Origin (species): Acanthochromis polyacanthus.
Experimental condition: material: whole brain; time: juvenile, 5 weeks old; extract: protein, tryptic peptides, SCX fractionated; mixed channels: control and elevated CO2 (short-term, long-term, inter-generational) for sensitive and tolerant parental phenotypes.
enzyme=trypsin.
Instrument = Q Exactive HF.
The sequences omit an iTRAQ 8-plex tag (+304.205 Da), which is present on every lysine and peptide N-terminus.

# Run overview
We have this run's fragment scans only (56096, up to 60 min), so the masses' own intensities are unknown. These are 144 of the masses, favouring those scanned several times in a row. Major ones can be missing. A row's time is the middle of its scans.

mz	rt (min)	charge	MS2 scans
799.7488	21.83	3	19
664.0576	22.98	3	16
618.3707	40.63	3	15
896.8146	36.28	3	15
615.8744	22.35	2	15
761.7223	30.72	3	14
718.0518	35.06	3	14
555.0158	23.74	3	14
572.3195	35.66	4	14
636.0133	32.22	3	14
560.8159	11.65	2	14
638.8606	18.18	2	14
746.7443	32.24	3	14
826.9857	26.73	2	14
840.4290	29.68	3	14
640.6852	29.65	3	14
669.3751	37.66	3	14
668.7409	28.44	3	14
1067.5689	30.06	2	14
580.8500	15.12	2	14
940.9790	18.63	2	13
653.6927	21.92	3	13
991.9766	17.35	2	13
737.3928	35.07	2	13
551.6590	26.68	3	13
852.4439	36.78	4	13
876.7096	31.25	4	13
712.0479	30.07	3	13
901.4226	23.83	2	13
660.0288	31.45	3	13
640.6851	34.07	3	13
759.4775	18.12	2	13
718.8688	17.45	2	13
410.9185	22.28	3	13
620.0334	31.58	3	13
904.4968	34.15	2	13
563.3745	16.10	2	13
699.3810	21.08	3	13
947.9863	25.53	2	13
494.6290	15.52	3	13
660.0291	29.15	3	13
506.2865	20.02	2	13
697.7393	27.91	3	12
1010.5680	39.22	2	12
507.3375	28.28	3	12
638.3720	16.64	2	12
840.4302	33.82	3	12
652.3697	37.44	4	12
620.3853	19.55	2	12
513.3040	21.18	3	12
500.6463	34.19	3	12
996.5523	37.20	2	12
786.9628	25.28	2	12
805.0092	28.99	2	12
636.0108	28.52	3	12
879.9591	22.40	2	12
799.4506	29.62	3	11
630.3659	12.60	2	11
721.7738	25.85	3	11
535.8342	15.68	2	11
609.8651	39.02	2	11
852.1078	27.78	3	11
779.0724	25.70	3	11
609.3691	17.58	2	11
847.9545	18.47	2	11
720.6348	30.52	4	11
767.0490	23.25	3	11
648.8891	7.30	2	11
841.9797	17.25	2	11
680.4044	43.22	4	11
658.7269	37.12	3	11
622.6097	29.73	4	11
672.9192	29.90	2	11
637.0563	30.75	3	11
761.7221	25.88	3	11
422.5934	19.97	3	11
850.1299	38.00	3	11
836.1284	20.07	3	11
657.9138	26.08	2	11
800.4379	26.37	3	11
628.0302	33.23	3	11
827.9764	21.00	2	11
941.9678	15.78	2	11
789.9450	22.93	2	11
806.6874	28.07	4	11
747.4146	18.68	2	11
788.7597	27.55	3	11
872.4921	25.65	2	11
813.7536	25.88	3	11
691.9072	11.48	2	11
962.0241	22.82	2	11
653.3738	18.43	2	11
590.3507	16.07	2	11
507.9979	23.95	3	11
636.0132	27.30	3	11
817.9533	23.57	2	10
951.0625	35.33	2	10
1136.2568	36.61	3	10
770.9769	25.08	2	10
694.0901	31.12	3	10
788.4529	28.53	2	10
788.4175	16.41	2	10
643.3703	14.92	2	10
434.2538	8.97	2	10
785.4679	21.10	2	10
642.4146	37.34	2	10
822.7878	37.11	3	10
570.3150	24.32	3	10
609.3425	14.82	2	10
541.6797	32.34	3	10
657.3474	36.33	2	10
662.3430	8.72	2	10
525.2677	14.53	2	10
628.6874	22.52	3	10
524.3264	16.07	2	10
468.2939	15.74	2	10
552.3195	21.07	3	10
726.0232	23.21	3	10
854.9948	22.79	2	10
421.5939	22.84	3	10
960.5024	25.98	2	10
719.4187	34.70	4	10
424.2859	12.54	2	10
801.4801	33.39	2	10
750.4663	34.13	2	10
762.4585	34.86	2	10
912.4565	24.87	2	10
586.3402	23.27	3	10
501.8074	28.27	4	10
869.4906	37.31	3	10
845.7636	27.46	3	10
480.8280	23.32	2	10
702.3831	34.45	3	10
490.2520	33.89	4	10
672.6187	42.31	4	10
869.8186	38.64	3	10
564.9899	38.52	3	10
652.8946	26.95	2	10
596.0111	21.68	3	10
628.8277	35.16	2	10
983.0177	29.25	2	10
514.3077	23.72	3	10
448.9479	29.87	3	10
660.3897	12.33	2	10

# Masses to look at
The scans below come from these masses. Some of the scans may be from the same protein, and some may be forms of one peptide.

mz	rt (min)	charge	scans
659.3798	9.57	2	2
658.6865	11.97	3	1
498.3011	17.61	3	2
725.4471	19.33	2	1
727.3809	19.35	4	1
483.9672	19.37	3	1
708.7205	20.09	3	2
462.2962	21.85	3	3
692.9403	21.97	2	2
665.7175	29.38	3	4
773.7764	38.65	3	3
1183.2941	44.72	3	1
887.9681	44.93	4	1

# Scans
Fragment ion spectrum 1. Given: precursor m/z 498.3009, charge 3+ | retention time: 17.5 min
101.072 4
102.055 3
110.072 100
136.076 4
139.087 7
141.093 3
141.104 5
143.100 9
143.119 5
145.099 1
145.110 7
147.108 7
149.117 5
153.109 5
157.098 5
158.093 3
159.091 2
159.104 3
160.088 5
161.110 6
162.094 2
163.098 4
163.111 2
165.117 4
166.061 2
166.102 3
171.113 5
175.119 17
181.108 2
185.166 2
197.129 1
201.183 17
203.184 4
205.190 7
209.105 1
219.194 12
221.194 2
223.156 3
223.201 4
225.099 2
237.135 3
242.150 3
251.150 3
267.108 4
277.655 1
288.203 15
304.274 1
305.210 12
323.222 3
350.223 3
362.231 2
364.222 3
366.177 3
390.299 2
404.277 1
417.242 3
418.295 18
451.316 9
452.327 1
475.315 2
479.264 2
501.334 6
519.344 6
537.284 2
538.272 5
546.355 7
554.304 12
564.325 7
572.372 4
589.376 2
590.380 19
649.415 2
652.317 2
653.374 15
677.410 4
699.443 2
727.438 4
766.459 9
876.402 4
Matched peaks: 175.119 y(1) +R | 288.203 y(2) +L | 417.242 y(3) +E | 554.304 y(4) +H | 277.655 y(4)++ | 653.374 y(5) +V | 766.459 y(6) +L | 418.295 b(1) +I | 519.344 b(2) +T | 590.380 b(3) +A | 727.438 b(4) +H | 364.222 b(4)++ | 158.093 y(1)-NH3 | 479.264 y(8)-NH3++ | 501.334 b(2)-H2O | 572.372 b(3)-H2O | 390.299 a(1) | 699.443 a(4) | 181.108 internal AH-CO | 209.105 internal AH | 223.156 internal HL-CO | 237.135 internal VH | 251.150 internal HL | 267.108 internal HE | 366.177 internal VHE | 102.055 immonium E | 110.072 immonium H | 305.210 whole tag
Putative peptide: ITAHLVHELR
Probability correct: 0.99
Other candidates: nothing close
From: Acetyl-CoA acyltransferase 2 (A0A3Q1FJ44)
Likely interfering peptide: TTGLVGLAVSHNPHER, charge 4, m/z 498.78; its peaks: 538.272 y(4) | 564.325 b(3) | 652.317 y(5) | 677.410 b(4) | 876.402 y(7)

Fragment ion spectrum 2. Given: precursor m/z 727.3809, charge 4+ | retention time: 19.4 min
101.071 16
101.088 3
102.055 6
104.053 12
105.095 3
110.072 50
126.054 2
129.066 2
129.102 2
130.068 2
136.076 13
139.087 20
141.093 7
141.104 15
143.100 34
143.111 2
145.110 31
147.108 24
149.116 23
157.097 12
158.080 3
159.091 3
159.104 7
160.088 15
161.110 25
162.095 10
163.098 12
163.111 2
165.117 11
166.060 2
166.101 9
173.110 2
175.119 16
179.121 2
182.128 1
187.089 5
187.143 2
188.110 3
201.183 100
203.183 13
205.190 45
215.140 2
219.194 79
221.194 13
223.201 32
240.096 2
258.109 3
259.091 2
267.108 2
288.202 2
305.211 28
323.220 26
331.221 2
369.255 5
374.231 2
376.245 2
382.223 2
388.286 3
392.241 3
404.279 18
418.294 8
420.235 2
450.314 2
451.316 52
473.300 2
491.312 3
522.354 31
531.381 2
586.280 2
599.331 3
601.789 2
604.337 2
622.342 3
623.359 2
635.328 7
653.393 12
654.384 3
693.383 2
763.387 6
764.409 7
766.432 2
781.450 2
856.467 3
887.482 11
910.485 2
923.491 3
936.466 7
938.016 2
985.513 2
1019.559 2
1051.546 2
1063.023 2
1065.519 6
Matched peaks: 451.316 y(1) +K | 522.354 y(2) +A | 653.393 y(3) +M | 781.450 y(4) +Q | 910.485 y(5) +E | 985.513 y(14)++ | 404.279 b(1) +V | 491.312 b(2) +S | 622.342 b(3) +M | 693.383 b(4) +A | 936.466 b(6) +QD | 1065.519 b(7) +E | 601.789 b(8)++ +H | 1063.023 b(16)++ | 764.409 y(4)-NH3 | 473.300 b(2)-H2O | 604.337 b(3)-H2O | 101.071 immonium Q | 102.055 immonium E | 104.053 immonium M | 110.072 immonium H | 305.211 whole tag
Putative peptide: VSMAQDEHPRPQTTLEQMAK as its M+1 isotope
Probability correct: 0.95
Other candidates: nothing close
From: Acetyl-CoA acyltransferase 2 (A0A3Q1FJ44)

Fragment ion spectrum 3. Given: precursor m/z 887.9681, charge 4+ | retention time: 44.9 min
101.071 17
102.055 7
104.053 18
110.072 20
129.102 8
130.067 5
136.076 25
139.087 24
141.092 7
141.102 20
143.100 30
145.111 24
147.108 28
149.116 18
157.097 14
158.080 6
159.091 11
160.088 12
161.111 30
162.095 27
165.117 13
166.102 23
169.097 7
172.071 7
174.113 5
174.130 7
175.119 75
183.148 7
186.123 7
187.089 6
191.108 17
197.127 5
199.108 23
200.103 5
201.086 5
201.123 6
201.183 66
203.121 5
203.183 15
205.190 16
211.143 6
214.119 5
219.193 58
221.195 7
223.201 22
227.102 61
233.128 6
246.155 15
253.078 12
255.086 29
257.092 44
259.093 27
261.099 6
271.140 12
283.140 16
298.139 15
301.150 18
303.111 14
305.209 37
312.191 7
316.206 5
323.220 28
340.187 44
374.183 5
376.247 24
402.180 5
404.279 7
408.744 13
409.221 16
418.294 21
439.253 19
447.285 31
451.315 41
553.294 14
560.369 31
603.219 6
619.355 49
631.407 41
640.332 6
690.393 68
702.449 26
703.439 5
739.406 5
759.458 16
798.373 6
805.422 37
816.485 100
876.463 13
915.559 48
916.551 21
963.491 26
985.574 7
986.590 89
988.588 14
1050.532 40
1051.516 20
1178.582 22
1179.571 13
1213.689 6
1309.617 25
Matched peaks: 175.119 y(1) +R | 246.155 y(2) +A | 619.355 y(5) +PYI | 690.393 y(6) +A | 805.422 y(7) +D | 876.463 y(8) +A | 963.491 y(9) +S | 1050.532 y(10) +S | 1178.582 y(11) +Q | 1309.617 y(12) +M | 376.247 b(1) +A | 447.285 b(2) +A | 560.369 b(3) +L | 631.407 b(4) +A | 702.449 b(5) +A | 759.458 b(6) +G | 816.485 b(7) +G | 915.559 b(8) +V | 986.590 b(9) +A | 200.103 internal AAG | 214.119 internal GGV | 271.140 internal GNV | 283.140 internal VNS-H2O | 298.139 internal APE | 301.150 internal VNS | 303.111 internal MGN | 340.187 internal PEL | 402.180 internal MGNV | 439.253 internal PELV | 553.294 internal PELVN | 640.332 internal PELVNS | 101.071 immonium Q | 102.055 immonium E | 104.053 immonium M | 136.076 immonium Y
Putative peptide: AALAAGGVAPELVNSVIMGNVMQSSADAPYIAR as its M+1 isotope
Probability correct: 0.75
Other candidates: AALAAGGVAPELVN[Deamidated]SVIMGNVMQSSADAPYIAR, 0.15; AALAAGGVAPELVNSVIMGN[Deamidated]VMQSSADAPYIAR, 0.10
From: Acetyl-CoA acyltransferase 2 (A0A3Q1FJ44)

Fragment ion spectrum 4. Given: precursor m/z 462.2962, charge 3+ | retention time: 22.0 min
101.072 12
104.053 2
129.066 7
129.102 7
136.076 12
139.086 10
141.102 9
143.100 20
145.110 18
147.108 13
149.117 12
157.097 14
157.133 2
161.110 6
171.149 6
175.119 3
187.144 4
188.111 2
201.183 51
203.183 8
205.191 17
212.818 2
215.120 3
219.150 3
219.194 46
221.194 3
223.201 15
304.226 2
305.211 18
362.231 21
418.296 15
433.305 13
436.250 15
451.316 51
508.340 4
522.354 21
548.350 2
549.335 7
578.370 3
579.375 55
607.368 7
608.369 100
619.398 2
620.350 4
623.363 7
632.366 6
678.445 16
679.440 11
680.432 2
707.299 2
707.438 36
Matched peaks: 451.316 y(1) +K | 522.354 y(2) +A | 579.375 y(3) +G | 678.445 y(4) +V | 362.231 b(1) +G | 608.369 b(3) +VF | 707.438 b(4) +V | 433.305 a(2) | 679.440 a(4) | 101.072 internal GA-CO | 129.066 internal GA | 129.102 internal VG-CO | 157.097 internal VG | 305.211 whole tag
Putative peptide: GVFVVGAK
Probability correct: 0.99
Other candidates: nothing close
From: Acetyl-CoA acyltransferase 2 (A0A3Q1FJ44)

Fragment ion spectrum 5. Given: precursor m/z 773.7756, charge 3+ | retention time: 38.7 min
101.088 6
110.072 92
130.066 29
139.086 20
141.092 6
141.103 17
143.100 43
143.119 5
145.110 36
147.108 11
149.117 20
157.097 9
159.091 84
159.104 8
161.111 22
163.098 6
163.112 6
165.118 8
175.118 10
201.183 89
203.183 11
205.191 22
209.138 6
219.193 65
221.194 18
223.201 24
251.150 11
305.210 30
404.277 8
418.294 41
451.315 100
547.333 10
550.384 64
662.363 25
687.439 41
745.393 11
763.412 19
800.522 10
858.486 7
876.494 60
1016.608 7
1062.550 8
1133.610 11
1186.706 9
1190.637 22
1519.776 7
Matched peaks: 451.315 y(1) +K | 550.384 y(2) +V | 687.439 y(3) +H | 800.522 y(4) +L | 1016.608 y(6) +TD | 1186.706 y(8) +GL | 418.294 b(1) +L | 547.333 b(2) +E | 662.363 b(3) +D | 763.412 b(4) +T | 876.494 b(5) +L | 1133.610 b(7) +WA | 1190.637 b(8) +G | 1519.776 b(11) +LTD | 745.393 b(4)-H2O | 858.486 b(5)-H2O | 251.150 internal LH | 110.072 immonium H | 159.091 immonium W | 305.210 whole tag
Putative peptide: LEDTLWAGLTDLHVK
Probability correct: 0.99
Other candidates: nothing close
From: Acetyl-CoA acyltransferase 2 (A0A3Q1FJ44)

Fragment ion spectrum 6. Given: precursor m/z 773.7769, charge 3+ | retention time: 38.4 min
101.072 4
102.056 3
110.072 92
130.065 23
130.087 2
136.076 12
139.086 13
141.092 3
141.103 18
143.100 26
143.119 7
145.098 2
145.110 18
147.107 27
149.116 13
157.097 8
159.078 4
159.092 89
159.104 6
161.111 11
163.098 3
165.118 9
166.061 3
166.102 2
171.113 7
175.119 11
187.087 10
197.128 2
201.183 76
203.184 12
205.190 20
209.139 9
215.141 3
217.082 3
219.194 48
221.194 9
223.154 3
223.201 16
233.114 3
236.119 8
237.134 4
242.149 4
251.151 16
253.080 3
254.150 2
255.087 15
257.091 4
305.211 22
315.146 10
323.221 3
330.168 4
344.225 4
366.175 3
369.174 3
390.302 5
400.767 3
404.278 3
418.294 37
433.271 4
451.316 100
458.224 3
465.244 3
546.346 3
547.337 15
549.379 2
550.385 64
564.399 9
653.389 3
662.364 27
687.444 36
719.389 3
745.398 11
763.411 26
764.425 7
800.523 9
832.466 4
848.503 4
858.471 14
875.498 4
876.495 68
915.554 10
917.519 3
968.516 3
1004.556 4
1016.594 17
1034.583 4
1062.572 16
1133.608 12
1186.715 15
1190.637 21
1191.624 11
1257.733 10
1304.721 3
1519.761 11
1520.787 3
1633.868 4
Same precursor as scan 5 and at about the same time. The peaks in common include that scan's b(7), b(8), y(1), y(2), y(3), y(4), y(6) and y(8).
Matched peaks: 451.316 y(1) +K | 550.385 y(2) +V | 687.444 y(3) +H | 344.225 y(3)++ | 800.523 y(4) +L | 400.767 y(4)++ | 915.554 y(5) +D | 1016.594 y(6) +T | 1186.715 y(8) +GL | 1257.733 y(9) +A | 418.294 b(1) +L | 547.337 b(2) +E | 662.364 b(3) +D | 763.411 b(4) +T | 876.495 b(5) +L | 1062.572 b(6) +W | 1133.608 b(7) +A | 1190.637 b(8) +G | 745.398 b(4)-H2O | 390.302 a(1) | 848.503 a(5) | 1034.583 a(6) | 143.119 internal GL-CO | 171.113 internal GL | 209.139 internal HV-CO | 217.082 internal DT | 223.154 internal LH-CO | 237.134 internal HV | 242.149 internal AGL | 251.151 internal LH | 315.146 internal WAG | 330.168 internal DTL | 366.175 internal DLH | 465.244 internal DLHV | 102.056 immonium E | 110.072 immonium H | 159.092 immonium W | 305.211 whole tag
Putative peptide: LEDTLWAGLTDLHVK
Probability correct: 0.99
Other candidates: nothing close
From: Acetyl-CoA acyltransferase 2 (A0A3Q1FJ44)

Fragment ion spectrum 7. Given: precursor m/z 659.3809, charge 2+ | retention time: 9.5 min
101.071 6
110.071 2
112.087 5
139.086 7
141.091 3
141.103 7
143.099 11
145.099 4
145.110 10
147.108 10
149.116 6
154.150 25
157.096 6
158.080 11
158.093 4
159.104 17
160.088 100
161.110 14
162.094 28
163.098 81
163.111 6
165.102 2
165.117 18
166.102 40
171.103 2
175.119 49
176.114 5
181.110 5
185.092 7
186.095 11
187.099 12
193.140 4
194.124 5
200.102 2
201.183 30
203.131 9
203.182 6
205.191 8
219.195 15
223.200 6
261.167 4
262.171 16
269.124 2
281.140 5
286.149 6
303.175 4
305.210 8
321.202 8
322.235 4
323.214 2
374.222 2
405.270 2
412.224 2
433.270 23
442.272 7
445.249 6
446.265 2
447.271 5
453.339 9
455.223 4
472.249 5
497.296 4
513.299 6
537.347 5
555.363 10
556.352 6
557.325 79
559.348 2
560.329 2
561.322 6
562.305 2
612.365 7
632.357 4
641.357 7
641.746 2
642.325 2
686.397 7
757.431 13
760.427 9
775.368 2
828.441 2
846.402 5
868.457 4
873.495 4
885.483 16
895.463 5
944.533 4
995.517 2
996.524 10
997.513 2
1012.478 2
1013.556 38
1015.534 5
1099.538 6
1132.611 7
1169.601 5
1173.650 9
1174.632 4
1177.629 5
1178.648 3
Matched peaks: 175.119 y(1) +R | 303.175 y(2) +Q | 374.222 y(3) +A | 445.249 y(4) +A | 686.397 y(6) +QL | 757.431 y(7) +A | 885.483 y(8) +Q | 433.270 b(1) +Q | 561.322 b(2) +Q | 632.357 b(3) +A | 760.427 b(4) +Q | 873.495 b(5) +L | 944.533 b(6) +A | 158.093 y(1)-NH3 | 286.149 y(2)-NH3 | 868.457 y(8)-NH3 | 405.270 a(1) | 101.071 immonium Q | 112.087 immonium R-NH3 | 305.210 whole tag
Putative peptide: QQAQLAAQR
Probability correct: 0.99
Other candidates: nothing close
From: non-specific serine/threonine protein kinase (A0A3Q1EBT5)

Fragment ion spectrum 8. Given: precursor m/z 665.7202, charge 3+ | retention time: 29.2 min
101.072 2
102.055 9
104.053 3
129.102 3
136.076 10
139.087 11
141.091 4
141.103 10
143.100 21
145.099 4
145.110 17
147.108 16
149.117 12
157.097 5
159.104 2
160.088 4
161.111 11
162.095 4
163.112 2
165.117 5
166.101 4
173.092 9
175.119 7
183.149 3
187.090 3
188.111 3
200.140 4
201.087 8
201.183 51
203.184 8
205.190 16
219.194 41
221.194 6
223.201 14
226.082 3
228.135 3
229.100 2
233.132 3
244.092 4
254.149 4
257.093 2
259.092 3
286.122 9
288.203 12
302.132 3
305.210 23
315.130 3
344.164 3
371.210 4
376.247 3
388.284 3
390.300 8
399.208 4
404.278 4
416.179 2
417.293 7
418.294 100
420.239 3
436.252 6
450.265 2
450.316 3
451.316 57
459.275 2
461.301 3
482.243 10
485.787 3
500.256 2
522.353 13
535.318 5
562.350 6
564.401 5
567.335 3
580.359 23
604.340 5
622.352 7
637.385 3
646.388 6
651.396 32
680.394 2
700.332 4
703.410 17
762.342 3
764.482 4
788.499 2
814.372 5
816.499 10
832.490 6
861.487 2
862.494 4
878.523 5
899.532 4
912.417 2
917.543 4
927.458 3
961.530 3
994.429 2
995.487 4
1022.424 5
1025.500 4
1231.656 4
Matched peaks: 451.316 y(1) +K | 580.359 y(2) +E | 651.396 y(3) +A | 764.482 y(4) +L | 878.523 y(5) +N | 418.294 b(1) +I | 646.388 b(3) +PM | 703.410 b(4) +G | 816.499 b(5) +I | 917.543 b(6) +T | 1231.656 b(9) +AEN | 562.350 y(2)-H2O | 861.487 y(5)-NH3 | 899.532 b(6)-H2O | 390.300 a(1) | 788.499 a(5) | 286.122 internal PMG | 302.132 internal TAE | 315.130 internal AEN | 399.208 internal PMGI | 416.179 internal TAEN | 500.256 internal PMGIT | 102.055 immonium E | 104.053 immonium M | 305.210 whole tag
Putative peptide: IPMGITAENLAEK
Probability correct: 0.99
Other candidates: nothing close
From: Acetyl-CoA acyltransferase 2 (A0A3Q1FJ44)

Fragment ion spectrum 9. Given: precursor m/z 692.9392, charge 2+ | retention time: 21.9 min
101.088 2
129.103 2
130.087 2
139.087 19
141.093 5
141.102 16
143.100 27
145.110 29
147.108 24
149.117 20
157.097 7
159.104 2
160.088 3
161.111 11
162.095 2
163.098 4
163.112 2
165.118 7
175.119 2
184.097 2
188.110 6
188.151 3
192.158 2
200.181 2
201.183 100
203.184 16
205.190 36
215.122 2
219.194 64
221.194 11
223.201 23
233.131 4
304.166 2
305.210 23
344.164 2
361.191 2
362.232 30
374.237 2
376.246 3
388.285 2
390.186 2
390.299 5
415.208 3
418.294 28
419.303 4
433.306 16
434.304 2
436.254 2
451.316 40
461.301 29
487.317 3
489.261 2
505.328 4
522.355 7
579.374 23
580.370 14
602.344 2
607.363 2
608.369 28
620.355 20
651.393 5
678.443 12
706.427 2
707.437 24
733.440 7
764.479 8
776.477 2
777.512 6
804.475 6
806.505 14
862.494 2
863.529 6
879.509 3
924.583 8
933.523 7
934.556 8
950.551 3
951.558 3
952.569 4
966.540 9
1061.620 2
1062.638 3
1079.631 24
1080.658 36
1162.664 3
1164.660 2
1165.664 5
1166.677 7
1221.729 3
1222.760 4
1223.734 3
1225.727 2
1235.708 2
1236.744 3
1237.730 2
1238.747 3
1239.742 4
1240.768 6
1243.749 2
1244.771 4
The same neutral mass as scan 4, in a different charge state and at about the same time. Recurring here: scan 4's b(1), b(3), b(4), y(1), y(2), y(3) and y(4).
Matched peaks: 451.316 y(1) +K | 522.355 y(2) +A | 579.374 y(3) +G | 678.443 y(4) +V | 777.512 y(5) +V | 924.583 y(6) +F | 362.232 b(1) +G | 461.301 b(2) +V | 608.369 b(3) +F | 707.437 b(4) +V | 806.505 b(5) +V | 863.529 b(6) +G | 934.556 b(7) +A | 505.328 y(2)-NH3 | 433.306 a(2) | 580.370 a(3) | 305.210 whole tag
Putative peptide: GVFVVGAK
Probability correct: 0.99
Other candidates: nothing close
From: Acetyl-CoA acyltransferase 2 (A0A3Q1FJ44)

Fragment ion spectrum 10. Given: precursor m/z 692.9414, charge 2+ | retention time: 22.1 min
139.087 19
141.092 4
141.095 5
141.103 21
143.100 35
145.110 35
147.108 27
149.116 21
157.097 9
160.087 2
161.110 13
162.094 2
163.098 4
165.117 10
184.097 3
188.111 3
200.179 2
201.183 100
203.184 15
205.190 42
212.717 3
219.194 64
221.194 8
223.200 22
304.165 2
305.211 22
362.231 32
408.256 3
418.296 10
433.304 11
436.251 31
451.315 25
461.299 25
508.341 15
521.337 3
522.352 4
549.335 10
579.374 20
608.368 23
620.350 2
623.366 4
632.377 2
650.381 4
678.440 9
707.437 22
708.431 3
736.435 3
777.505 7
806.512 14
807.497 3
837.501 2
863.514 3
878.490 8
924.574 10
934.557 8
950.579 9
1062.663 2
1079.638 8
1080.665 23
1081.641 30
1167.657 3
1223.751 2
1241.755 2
Same neutral mass as scan 4, in a different charge state and at about the same time. Recurring here: scan 4's b(1), b(3), b(4), y(1), y(2), y(3) and y(4).
Matched peaks: 451.315 y(1) +K | 522.352 y(2) +A | 579.374 y(3) +G | 678.440 y(4) +V | 777.505 y(5) +V | 924.574 y(6) +F | 362.231 b(1) +G | 461.299 b(2) +V | 608.368 b(3) +F | 707.437 b(4) +V | 806.512 b(5) +V | 863.514 b(6) +G | 934.557 b(7) +A | 433.304 a(2) | 305.211 whole tag
Putative peptide: GVFVVGAK
Probability correct: 0.99
Other candidates: nothing close
From: Acetyl-CoA acyltransferase 2 (A0A3Q1FJ44)

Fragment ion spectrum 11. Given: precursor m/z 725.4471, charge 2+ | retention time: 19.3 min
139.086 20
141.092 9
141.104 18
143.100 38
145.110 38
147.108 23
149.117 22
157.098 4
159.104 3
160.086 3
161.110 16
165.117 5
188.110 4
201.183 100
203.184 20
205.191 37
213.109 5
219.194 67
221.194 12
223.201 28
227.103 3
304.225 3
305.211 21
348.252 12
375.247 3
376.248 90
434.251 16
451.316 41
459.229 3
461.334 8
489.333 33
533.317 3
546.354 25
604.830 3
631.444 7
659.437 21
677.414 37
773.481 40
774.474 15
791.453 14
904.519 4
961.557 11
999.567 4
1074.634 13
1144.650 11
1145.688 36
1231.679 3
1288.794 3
Matched peaks: 451.316 y(1) +K | 677.414 y(3) +PE | 791.453 y(4) +N | 961.557 y(6) +GL | 1074.634 y(7) +L | 376.248 b(1) +A | 489.333 b(2) +L | 546.354 b(3) +G | 659.437 b(4) +L | 773.481 b(5) +N | 999.567 b(7) +PE | 348.252 a(1) | 461.334 a(2) | 631.444 a(4) | 305.211 whole tag
Putative peptide: ALGLNPEK
Probability correct: 0.99
Other candidates: nothing close
From: Acetyl-CoA acyltransferase 2 (A0A3Q1FJ44)

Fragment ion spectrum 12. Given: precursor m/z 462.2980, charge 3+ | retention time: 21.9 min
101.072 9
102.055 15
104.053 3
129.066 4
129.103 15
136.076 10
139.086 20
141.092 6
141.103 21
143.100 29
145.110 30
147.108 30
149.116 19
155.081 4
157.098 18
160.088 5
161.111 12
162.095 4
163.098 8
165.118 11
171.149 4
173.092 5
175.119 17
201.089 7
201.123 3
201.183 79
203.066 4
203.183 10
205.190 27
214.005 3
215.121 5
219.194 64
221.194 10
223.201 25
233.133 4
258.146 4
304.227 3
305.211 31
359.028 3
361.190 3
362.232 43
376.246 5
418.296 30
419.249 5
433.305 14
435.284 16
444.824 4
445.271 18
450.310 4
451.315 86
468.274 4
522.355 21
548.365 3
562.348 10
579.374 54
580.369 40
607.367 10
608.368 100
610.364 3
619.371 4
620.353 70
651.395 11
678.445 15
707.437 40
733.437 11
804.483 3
The same neutral mass as scan 10, in a different charge state and at about the same time. Recurring here: that scan's b(1), b(3), b(4), y(1), y(2), y(3) and y(4).
Matched peaks: 451.315 y(1) +K | 522.355 y(2) +A | 579.374 y(3) +G | 678.445 y(4) +V | 362.232 b(1) +G | 608.368 b(3) +VF | 707.437 b(4) +V | 562.348 y(3)-NH3 | 433.305 a(2) | 580.369 a(3) | 305.211 whole tag
Putative peptide: GVFVVGAK
Probability correct: 0.99
Other candidates: nothing close
From: Acetyl-CoA acyltransferase 2 (A0A3Q1FJ44)

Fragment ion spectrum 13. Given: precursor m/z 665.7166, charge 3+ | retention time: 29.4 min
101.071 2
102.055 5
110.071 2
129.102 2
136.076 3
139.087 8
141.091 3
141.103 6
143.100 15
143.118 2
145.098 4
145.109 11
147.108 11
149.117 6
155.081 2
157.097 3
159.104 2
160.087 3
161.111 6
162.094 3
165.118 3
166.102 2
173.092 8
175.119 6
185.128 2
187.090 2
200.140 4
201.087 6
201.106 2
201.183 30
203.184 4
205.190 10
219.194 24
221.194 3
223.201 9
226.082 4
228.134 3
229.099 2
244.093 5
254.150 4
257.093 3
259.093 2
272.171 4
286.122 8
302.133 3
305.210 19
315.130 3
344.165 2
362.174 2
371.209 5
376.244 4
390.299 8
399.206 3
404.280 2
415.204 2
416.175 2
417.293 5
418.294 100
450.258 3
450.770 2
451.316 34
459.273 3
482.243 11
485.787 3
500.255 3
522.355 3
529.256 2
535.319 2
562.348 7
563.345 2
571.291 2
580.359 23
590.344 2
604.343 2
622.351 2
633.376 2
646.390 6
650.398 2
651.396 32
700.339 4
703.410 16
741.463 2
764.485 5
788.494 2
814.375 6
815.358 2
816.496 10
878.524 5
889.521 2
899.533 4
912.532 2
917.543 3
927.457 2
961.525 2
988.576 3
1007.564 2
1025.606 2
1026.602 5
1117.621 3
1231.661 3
Same precursor as scan 8 and at about the same time. The peaks in common include scan 8's b(5), b(6), b(9), y(1), y(2), y(3), y(4) and y(5).
Matched peaks: 451.316 y(1) +K | 580.359 y(2) +E | 651.396 y(3) +A | 764.485 y(4) +L | 878.524 y(5) +N | 1007.564 y(6) +E | 418.294 b(1) +I | 646.390 b(3) +PM | 703.410 b(4) +G | 816.496 b(5) +I | 917.543 b(6) +T | 988.576 b(7) +A | 1117.621 b(8) +E | 1231.661 b(9) +N | 562.348 y(2)-H2O | 899.533 b(6)-H2O | 390.299 a(1) | 788.494 a(5) | 145.098 internal TA-CO | 155.081 internal TA-H2O | 173.092 internal TA | 185.128 internal LA | 200.140 internal NL-CO | 201.087 internal AE | 201.106 internal PM-CO | 226.082 internal EN-H2O | 228.134 internal NL | 229.099 internal PM | 244.093 internal EN | 286.122 internal PMG | 302.133 internal TAE | 315.130 internal AEN | 399.206 internal PMGI | 416.175 internal TAEN | 500.255 internal PMGIT | 571.291 internal PMGITA | 102.055 immonium E | 305.210 whole tag
Putative peptide: IPMGITAENLAEK
Probability correct: 0.99
Other candidates: nothing close
From: Acetyl-CoA acyltransferase 2 (A0A3Q1FJ44)

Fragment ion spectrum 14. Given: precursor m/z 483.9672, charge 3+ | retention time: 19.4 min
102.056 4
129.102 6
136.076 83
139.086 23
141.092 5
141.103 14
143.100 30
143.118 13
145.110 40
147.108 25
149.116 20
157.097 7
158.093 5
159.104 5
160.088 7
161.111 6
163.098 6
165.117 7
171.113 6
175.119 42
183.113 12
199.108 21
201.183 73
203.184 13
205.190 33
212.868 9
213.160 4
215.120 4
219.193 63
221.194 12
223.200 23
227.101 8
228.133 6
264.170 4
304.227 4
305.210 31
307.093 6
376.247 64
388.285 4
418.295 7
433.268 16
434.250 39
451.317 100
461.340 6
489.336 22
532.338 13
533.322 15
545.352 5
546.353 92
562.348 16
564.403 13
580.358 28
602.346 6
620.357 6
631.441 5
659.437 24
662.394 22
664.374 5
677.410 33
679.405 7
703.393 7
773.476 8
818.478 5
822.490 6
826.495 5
The same neutral mass as scan 11, in a different charge state and at about the same time. Shared peaks include scan 11's b(1), b(2), b(3), b(4), b(5), y(1) and y(3).
Matched peaks: 451.317 y(1) +K | 580.358 y(2) +E | 677.410 y(3) +P | 376.247 b(1) +A | 489.336 b(2) +L | 546.353 b(3) +G | 659.437 b(4) +L | 773.476 b(5) +N | 562.348 y(2)-H2O | 461.340 a(2) | 631.441 a(4) | 102.056 immonium E | 305.210 whole tag
Putative peptide: ALGLNPEK
Probability correct: 0.99
Other candidates: nothing close
From: Acetyl-CoA acyltransferase 2 (A0A3Q1FJ44)

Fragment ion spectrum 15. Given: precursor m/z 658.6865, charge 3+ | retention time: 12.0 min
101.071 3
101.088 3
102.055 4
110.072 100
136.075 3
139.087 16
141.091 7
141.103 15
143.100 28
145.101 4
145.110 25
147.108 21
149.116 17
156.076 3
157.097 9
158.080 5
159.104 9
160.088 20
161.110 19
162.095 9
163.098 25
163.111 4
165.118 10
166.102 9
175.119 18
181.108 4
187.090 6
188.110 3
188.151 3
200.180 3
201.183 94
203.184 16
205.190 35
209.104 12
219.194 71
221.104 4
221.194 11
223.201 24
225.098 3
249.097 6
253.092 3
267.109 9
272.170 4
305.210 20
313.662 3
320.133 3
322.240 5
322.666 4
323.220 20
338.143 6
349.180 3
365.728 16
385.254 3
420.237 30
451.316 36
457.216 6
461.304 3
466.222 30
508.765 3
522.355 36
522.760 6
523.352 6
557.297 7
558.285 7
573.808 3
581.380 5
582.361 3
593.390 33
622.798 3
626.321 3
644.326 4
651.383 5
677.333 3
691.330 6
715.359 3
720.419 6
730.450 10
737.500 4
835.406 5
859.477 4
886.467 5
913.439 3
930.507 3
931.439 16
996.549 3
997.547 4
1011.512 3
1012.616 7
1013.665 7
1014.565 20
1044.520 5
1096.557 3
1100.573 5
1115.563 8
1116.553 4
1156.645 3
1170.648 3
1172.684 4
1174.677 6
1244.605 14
Matched peaks: 451.316 y(1) +K | 522.355 y(2) +A | 593.390 y(3) +A | 730.450 y(4) +H | 365.728 y(4)++ | 859.477 y(5) +E | 420.237 b(1) +D | 557.297 b(2) +H | 644.326 b(3) +S | 322.666 b(3)++ | 715.359 b(4) +A | 931.439 b(6) +TD | 466.222 b(6)++ | 1044.520 b(7) +L | 522.760 b(7)++ | 1115.563 b(8) +A | 558.285 b(8)++ | 1244.605 b(9) +E | 622.798 b(9)++ | 691.330 b(10)++ +H | 626.321 b(3)-H2O | 313.662 b(3)-H2O++ | 349.180 b(4)-H2O++ | 913.439 b(6)-H2O | 457.216 b(6)-H2O++ | 320.133 internal AEH-H2O | 338.143 internal AEH | 102.055 immonium E | 110.072 immonium H | 305.210 whole tag
Putative peptide: DHSATDLAEHAAK
Probability correct: 0.99
Other candidates: nothing close
From: Acetyl-CoA acyltransferase 2 (A0A3Q1FJ44)

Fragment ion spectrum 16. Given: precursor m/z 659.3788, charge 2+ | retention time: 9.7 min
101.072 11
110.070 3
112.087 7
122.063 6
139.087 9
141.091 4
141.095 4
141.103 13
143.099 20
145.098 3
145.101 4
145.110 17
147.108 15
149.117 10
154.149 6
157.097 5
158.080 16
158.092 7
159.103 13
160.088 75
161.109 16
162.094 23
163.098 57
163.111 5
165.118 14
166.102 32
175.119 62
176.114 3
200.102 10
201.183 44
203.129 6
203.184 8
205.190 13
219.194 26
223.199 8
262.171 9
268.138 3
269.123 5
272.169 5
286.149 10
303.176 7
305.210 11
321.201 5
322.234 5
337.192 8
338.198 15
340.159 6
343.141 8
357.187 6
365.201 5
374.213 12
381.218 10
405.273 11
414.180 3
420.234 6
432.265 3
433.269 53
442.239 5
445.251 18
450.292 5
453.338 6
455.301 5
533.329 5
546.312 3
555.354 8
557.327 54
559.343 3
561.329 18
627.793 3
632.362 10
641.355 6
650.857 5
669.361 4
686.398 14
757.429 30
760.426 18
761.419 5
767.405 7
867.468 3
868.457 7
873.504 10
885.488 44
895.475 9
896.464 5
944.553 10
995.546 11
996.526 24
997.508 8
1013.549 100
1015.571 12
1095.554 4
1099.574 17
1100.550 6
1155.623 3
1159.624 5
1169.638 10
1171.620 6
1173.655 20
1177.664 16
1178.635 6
Same precursor as scan 7 and at about the same time. Recurring here: that scan's b(6), y(1), y(2), y(3), y(4), y(6), y(7) and y(8).
Matched peaks: 175.119 y(1) +R | 303.176 y(2) +Q | 374.213 y(3) +A | 445.251 y(4) +A | 686.398 y(6) +QL | 757.429 y(7) +A | 885.488 y(8) +Q | 433.269 b(1) +Q | 561.329 b(2) +Q | 632.362 b(3) +A | 760.426 b(4) +Q | 873.504 b(5) +L | 944.553 b(6) +A | 1015.571 b(7) +A | 158.092 y(1)-NH3 | 286.149 y(2)-NH3 | 357.187 y(3)-NH3 | 669.361 y(6)-NH3 | 868.457 y(8)-NH3 | 405.273 a(1) | 533.329 a(2) | 650.857 parent-NH3++ | 101.072 immonium Q | 112.087 immonium R-NH3 | 305.210 whole tag
Putative peptide: QQAQLAAQR
Probability correct: 0.99
Other candidates: nothing close
From: non-specific serine/threonine protein kinase (A0A3Q1EBT5)

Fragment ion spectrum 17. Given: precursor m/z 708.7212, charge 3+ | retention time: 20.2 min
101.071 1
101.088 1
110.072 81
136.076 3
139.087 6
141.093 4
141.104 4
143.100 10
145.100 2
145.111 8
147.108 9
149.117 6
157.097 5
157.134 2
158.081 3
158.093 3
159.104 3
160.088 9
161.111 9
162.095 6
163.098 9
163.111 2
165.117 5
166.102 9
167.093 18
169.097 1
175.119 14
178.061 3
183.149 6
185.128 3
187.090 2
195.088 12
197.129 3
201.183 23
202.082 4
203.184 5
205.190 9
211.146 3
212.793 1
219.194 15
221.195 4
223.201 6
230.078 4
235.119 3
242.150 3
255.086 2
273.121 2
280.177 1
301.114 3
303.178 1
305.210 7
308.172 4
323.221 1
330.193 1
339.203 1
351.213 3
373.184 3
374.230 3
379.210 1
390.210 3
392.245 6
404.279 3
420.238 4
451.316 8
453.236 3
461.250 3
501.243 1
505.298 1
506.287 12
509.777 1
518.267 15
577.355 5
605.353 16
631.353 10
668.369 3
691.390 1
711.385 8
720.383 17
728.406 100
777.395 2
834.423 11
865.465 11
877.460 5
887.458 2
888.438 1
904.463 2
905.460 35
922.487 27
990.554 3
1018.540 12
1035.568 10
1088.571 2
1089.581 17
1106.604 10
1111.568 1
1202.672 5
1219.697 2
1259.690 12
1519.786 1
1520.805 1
Matched peaks: 175.119 y(1) +R | 303.178 y(3) +GA | 390.210 y(4) +S | 461.250 y(5) +A | 518.267 y(6) +G | 631.353 y(7) +L | 728.406 y(8) +P | 865.465 y(9) +H | 922.487 y(10) +G | 1035.568 y(11) +I | 1106.604 y(12) +A | 1219.697 y(13) +I | 1519.786 y(17) | 392.245 b(1) +S | 506.287 b(2) +N | 605.353 b(3) +V | 720.383 b(4) +N[Deamidated] | 777.395 b(5) +G | 834.423 b(6) +G | 905.460 b(7) +A | 1018.540 b(8) +I | 1089.581 b(9) +A | 1202.672 b(10) +I | 1259.690 b(11) +G | 158.093 y(1)-NH3 | 373.184 y(4)-NH3 | 501.243 y(6)-NH3 | 711.385 y(8)-NH3 | 904.463 y(10)-H2O | 453.236 y(10)-NH3++ | 509.777 y(11)-NH3++ | 887.458 b(7)-H2O | 888.438 b(7)-NH3 | 577.355 a(3) | 990.554 a(8) | 157.134 internal AI-CO | 167.093 internal GH-CO | 183.149 internal PL-CO | 185.128 internal AI | 195.088 internal GH | 211.146 internal PL | 230.078 internal N[Deamidated]GG | 235.119 internal HP | 242.150 internal GAI | 273.121 internal GASG | 301.114 internal N[Deamidated]GGA | 308.172 internal IGH | 339.203 internal PLGA | 379.210 internal AIGH | 110.072 immonium H | 305.210 whole tag
Putative peptide: SNVN[Deamidated]GGAIAIGHPLGASGAR
Probability correct: 0.99
Other candidates: nothing close
From: Acetyl-CoA acyltransferase 2 (A0A3Q1FJ44)

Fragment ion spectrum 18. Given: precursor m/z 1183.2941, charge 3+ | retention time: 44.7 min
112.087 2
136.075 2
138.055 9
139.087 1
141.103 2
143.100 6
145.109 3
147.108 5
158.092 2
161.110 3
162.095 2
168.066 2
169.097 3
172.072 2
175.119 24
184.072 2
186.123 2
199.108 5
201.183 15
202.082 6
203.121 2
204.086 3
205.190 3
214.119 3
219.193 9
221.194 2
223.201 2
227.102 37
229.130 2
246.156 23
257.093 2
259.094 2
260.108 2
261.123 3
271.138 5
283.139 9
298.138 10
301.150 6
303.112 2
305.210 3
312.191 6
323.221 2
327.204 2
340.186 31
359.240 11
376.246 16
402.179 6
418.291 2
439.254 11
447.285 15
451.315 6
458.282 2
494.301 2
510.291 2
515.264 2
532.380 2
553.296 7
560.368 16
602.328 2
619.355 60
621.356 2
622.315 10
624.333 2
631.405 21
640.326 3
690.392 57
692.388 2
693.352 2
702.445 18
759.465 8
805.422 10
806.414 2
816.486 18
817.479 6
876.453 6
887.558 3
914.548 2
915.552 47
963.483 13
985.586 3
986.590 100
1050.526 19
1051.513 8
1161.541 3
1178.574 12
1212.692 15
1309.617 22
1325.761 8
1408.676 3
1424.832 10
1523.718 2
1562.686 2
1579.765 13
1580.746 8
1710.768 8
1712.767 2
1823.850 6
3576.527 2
Matched peaks: 175.119 y(1) +R | 246.156 y(2) +A | 359.240 y(3) +I | 619.355 y(5) +PY | 690.392 y(6) +A | 805.422 y(7) +D | 876.453 y(8) +A | 963.483 y(9) +S | 1050.526 y(10) +S | 1178.574 y(11) +Q | 1309.617 y(12) +M | 1408.676 y(13) +V | 1579.765 y(15) +GN | 1710.768 y(16) +M | 1823.850 y(17) +I | 376.246 b(1) +A | 447.285 b(2) +A | 560.368 b(3) +L | 631.405 b(4) +A | 702.445 b(5) +A | 759.465 b(6) +G | 816.486 b(7) +G | 915.552 b(8) +V | 986.590 b(9) +A | 1212.692 b(11) +PE | 1325.761 b(12) +L | 1424.832 b(13) +V | 158.092 y(1)-NH3 | 229.130 y(2)-NH3 | 602.328 y(5)-NH3 | 1161.541 y(11)-NH3 | 532.380 a(3) | 887.558 a(8) | 141.103 internal AP-CO | 169.097 internal AP | 172.072 internal GN | 184.072 internal NS-H2O | 186.123 internal VN-CO | 199.108 internal PE-CO | 202.082 internal NS | 214.119 internal VN | 227.102 internal PE | 261.123 internal PY | 271.138 internal GNV | 283.139 internal VNS-H2O | 298.138 internal APE | 301.150 internal VNS | 303.112 internal MGN | 327.204 internal LVN | 340.186 internal PEL | 402.179 internal MGNV | 439.254 internal PELV | 553.296 internal PELVN | 640.326 internal PELVNS | 112.087 immonium R-NH3 | 136.075 immonium Y | 305.210 whole tag
Putative peptide: AALAAGGVAPELVNSVIMGNVMQSSADAPYIAR
Probability correct: 0.99
Other candidates: nothing close
From: Acetyl-CoA acyltransferase 2 (A0A3Q1FJ44)

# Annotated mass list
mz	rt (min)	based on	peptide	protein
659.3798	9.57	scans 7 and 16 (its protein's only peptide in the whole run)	QQAQLAAQR	non-specific serine/threonine protein kinase (A0A3Q1EBT5) (rests on one peptide)
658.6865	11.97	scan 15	DHSATDLAEHAAK	Acetyl-CoA acyltransferase 2 (A0A3Q1FJ44)
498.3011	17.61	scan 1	ITAHLVHELR	Acetyl-CoA acyltransferase 2 (A0A3Q1FJ44)
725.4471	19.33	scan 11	ALGLNPEK	Acetyl-CoA acyltransferase 2 (A0A3Q1FJ44)
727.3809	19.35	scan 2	VSMAQDEHPRPQTTLEQMAK as its M+1 isotope	Acetyl-CoA acyltransferase 2 (A0A3Q1FJ44)
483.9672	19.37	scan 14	ALGLNPEK	Acetyl-CoA acyltransferase 2 (A0A3Q1FJ44)
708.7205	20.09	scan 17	SNVN[Deamidated]GGAIAIGHPLGASGAR	Acetyl-CoA acyltransferase 2 (A0A3Q1FJ44)
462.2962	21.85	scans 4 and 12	GVFVVGAK	Acetyl-CoA acyltransferase 2 (A0A3Q1FJ44)
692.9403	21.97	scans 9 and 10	GVFVVGAK	Acetyl-CoA acyltransferase 2 (A0A3Q1FJ44)
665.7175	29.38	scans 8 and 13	IPMGITAENLAEK	Acetyl-CoA acyltransferase 2 (A0A3Q1FJ44)
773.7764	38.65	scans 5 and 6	LEDTLWAGLTDLHVK	Acetyl-CoA acyltransferase 2 (A0A3Q1FJ44)
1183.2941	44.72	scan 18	AALAAGGVAPELVNSVIMGNVMQSSADAPYIAR	Acetyl-CoA acyltransferase 2 (A0A3Q1FJ44)
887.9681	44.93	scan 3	AALAAGGVAPELVNSVIMGNVMQSSADAPYIAR as its M+1 isotope (uncertain)	Acetyl-CoA acyltransferase 2 (A0A3Q1FJ44)

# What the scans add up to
- Scans 1, 2, 3, 4, 5, 6, 8, 9, 10, 11, 12, 13, 14, 15, 17 and 18: 9 peptides of Acetyl-CoA acyltransferase 2 (A0A3Q1FJ44). These scans cover residues 6-13, 26-71, 144-171, 215-234 and 333-370 of its 396 residues.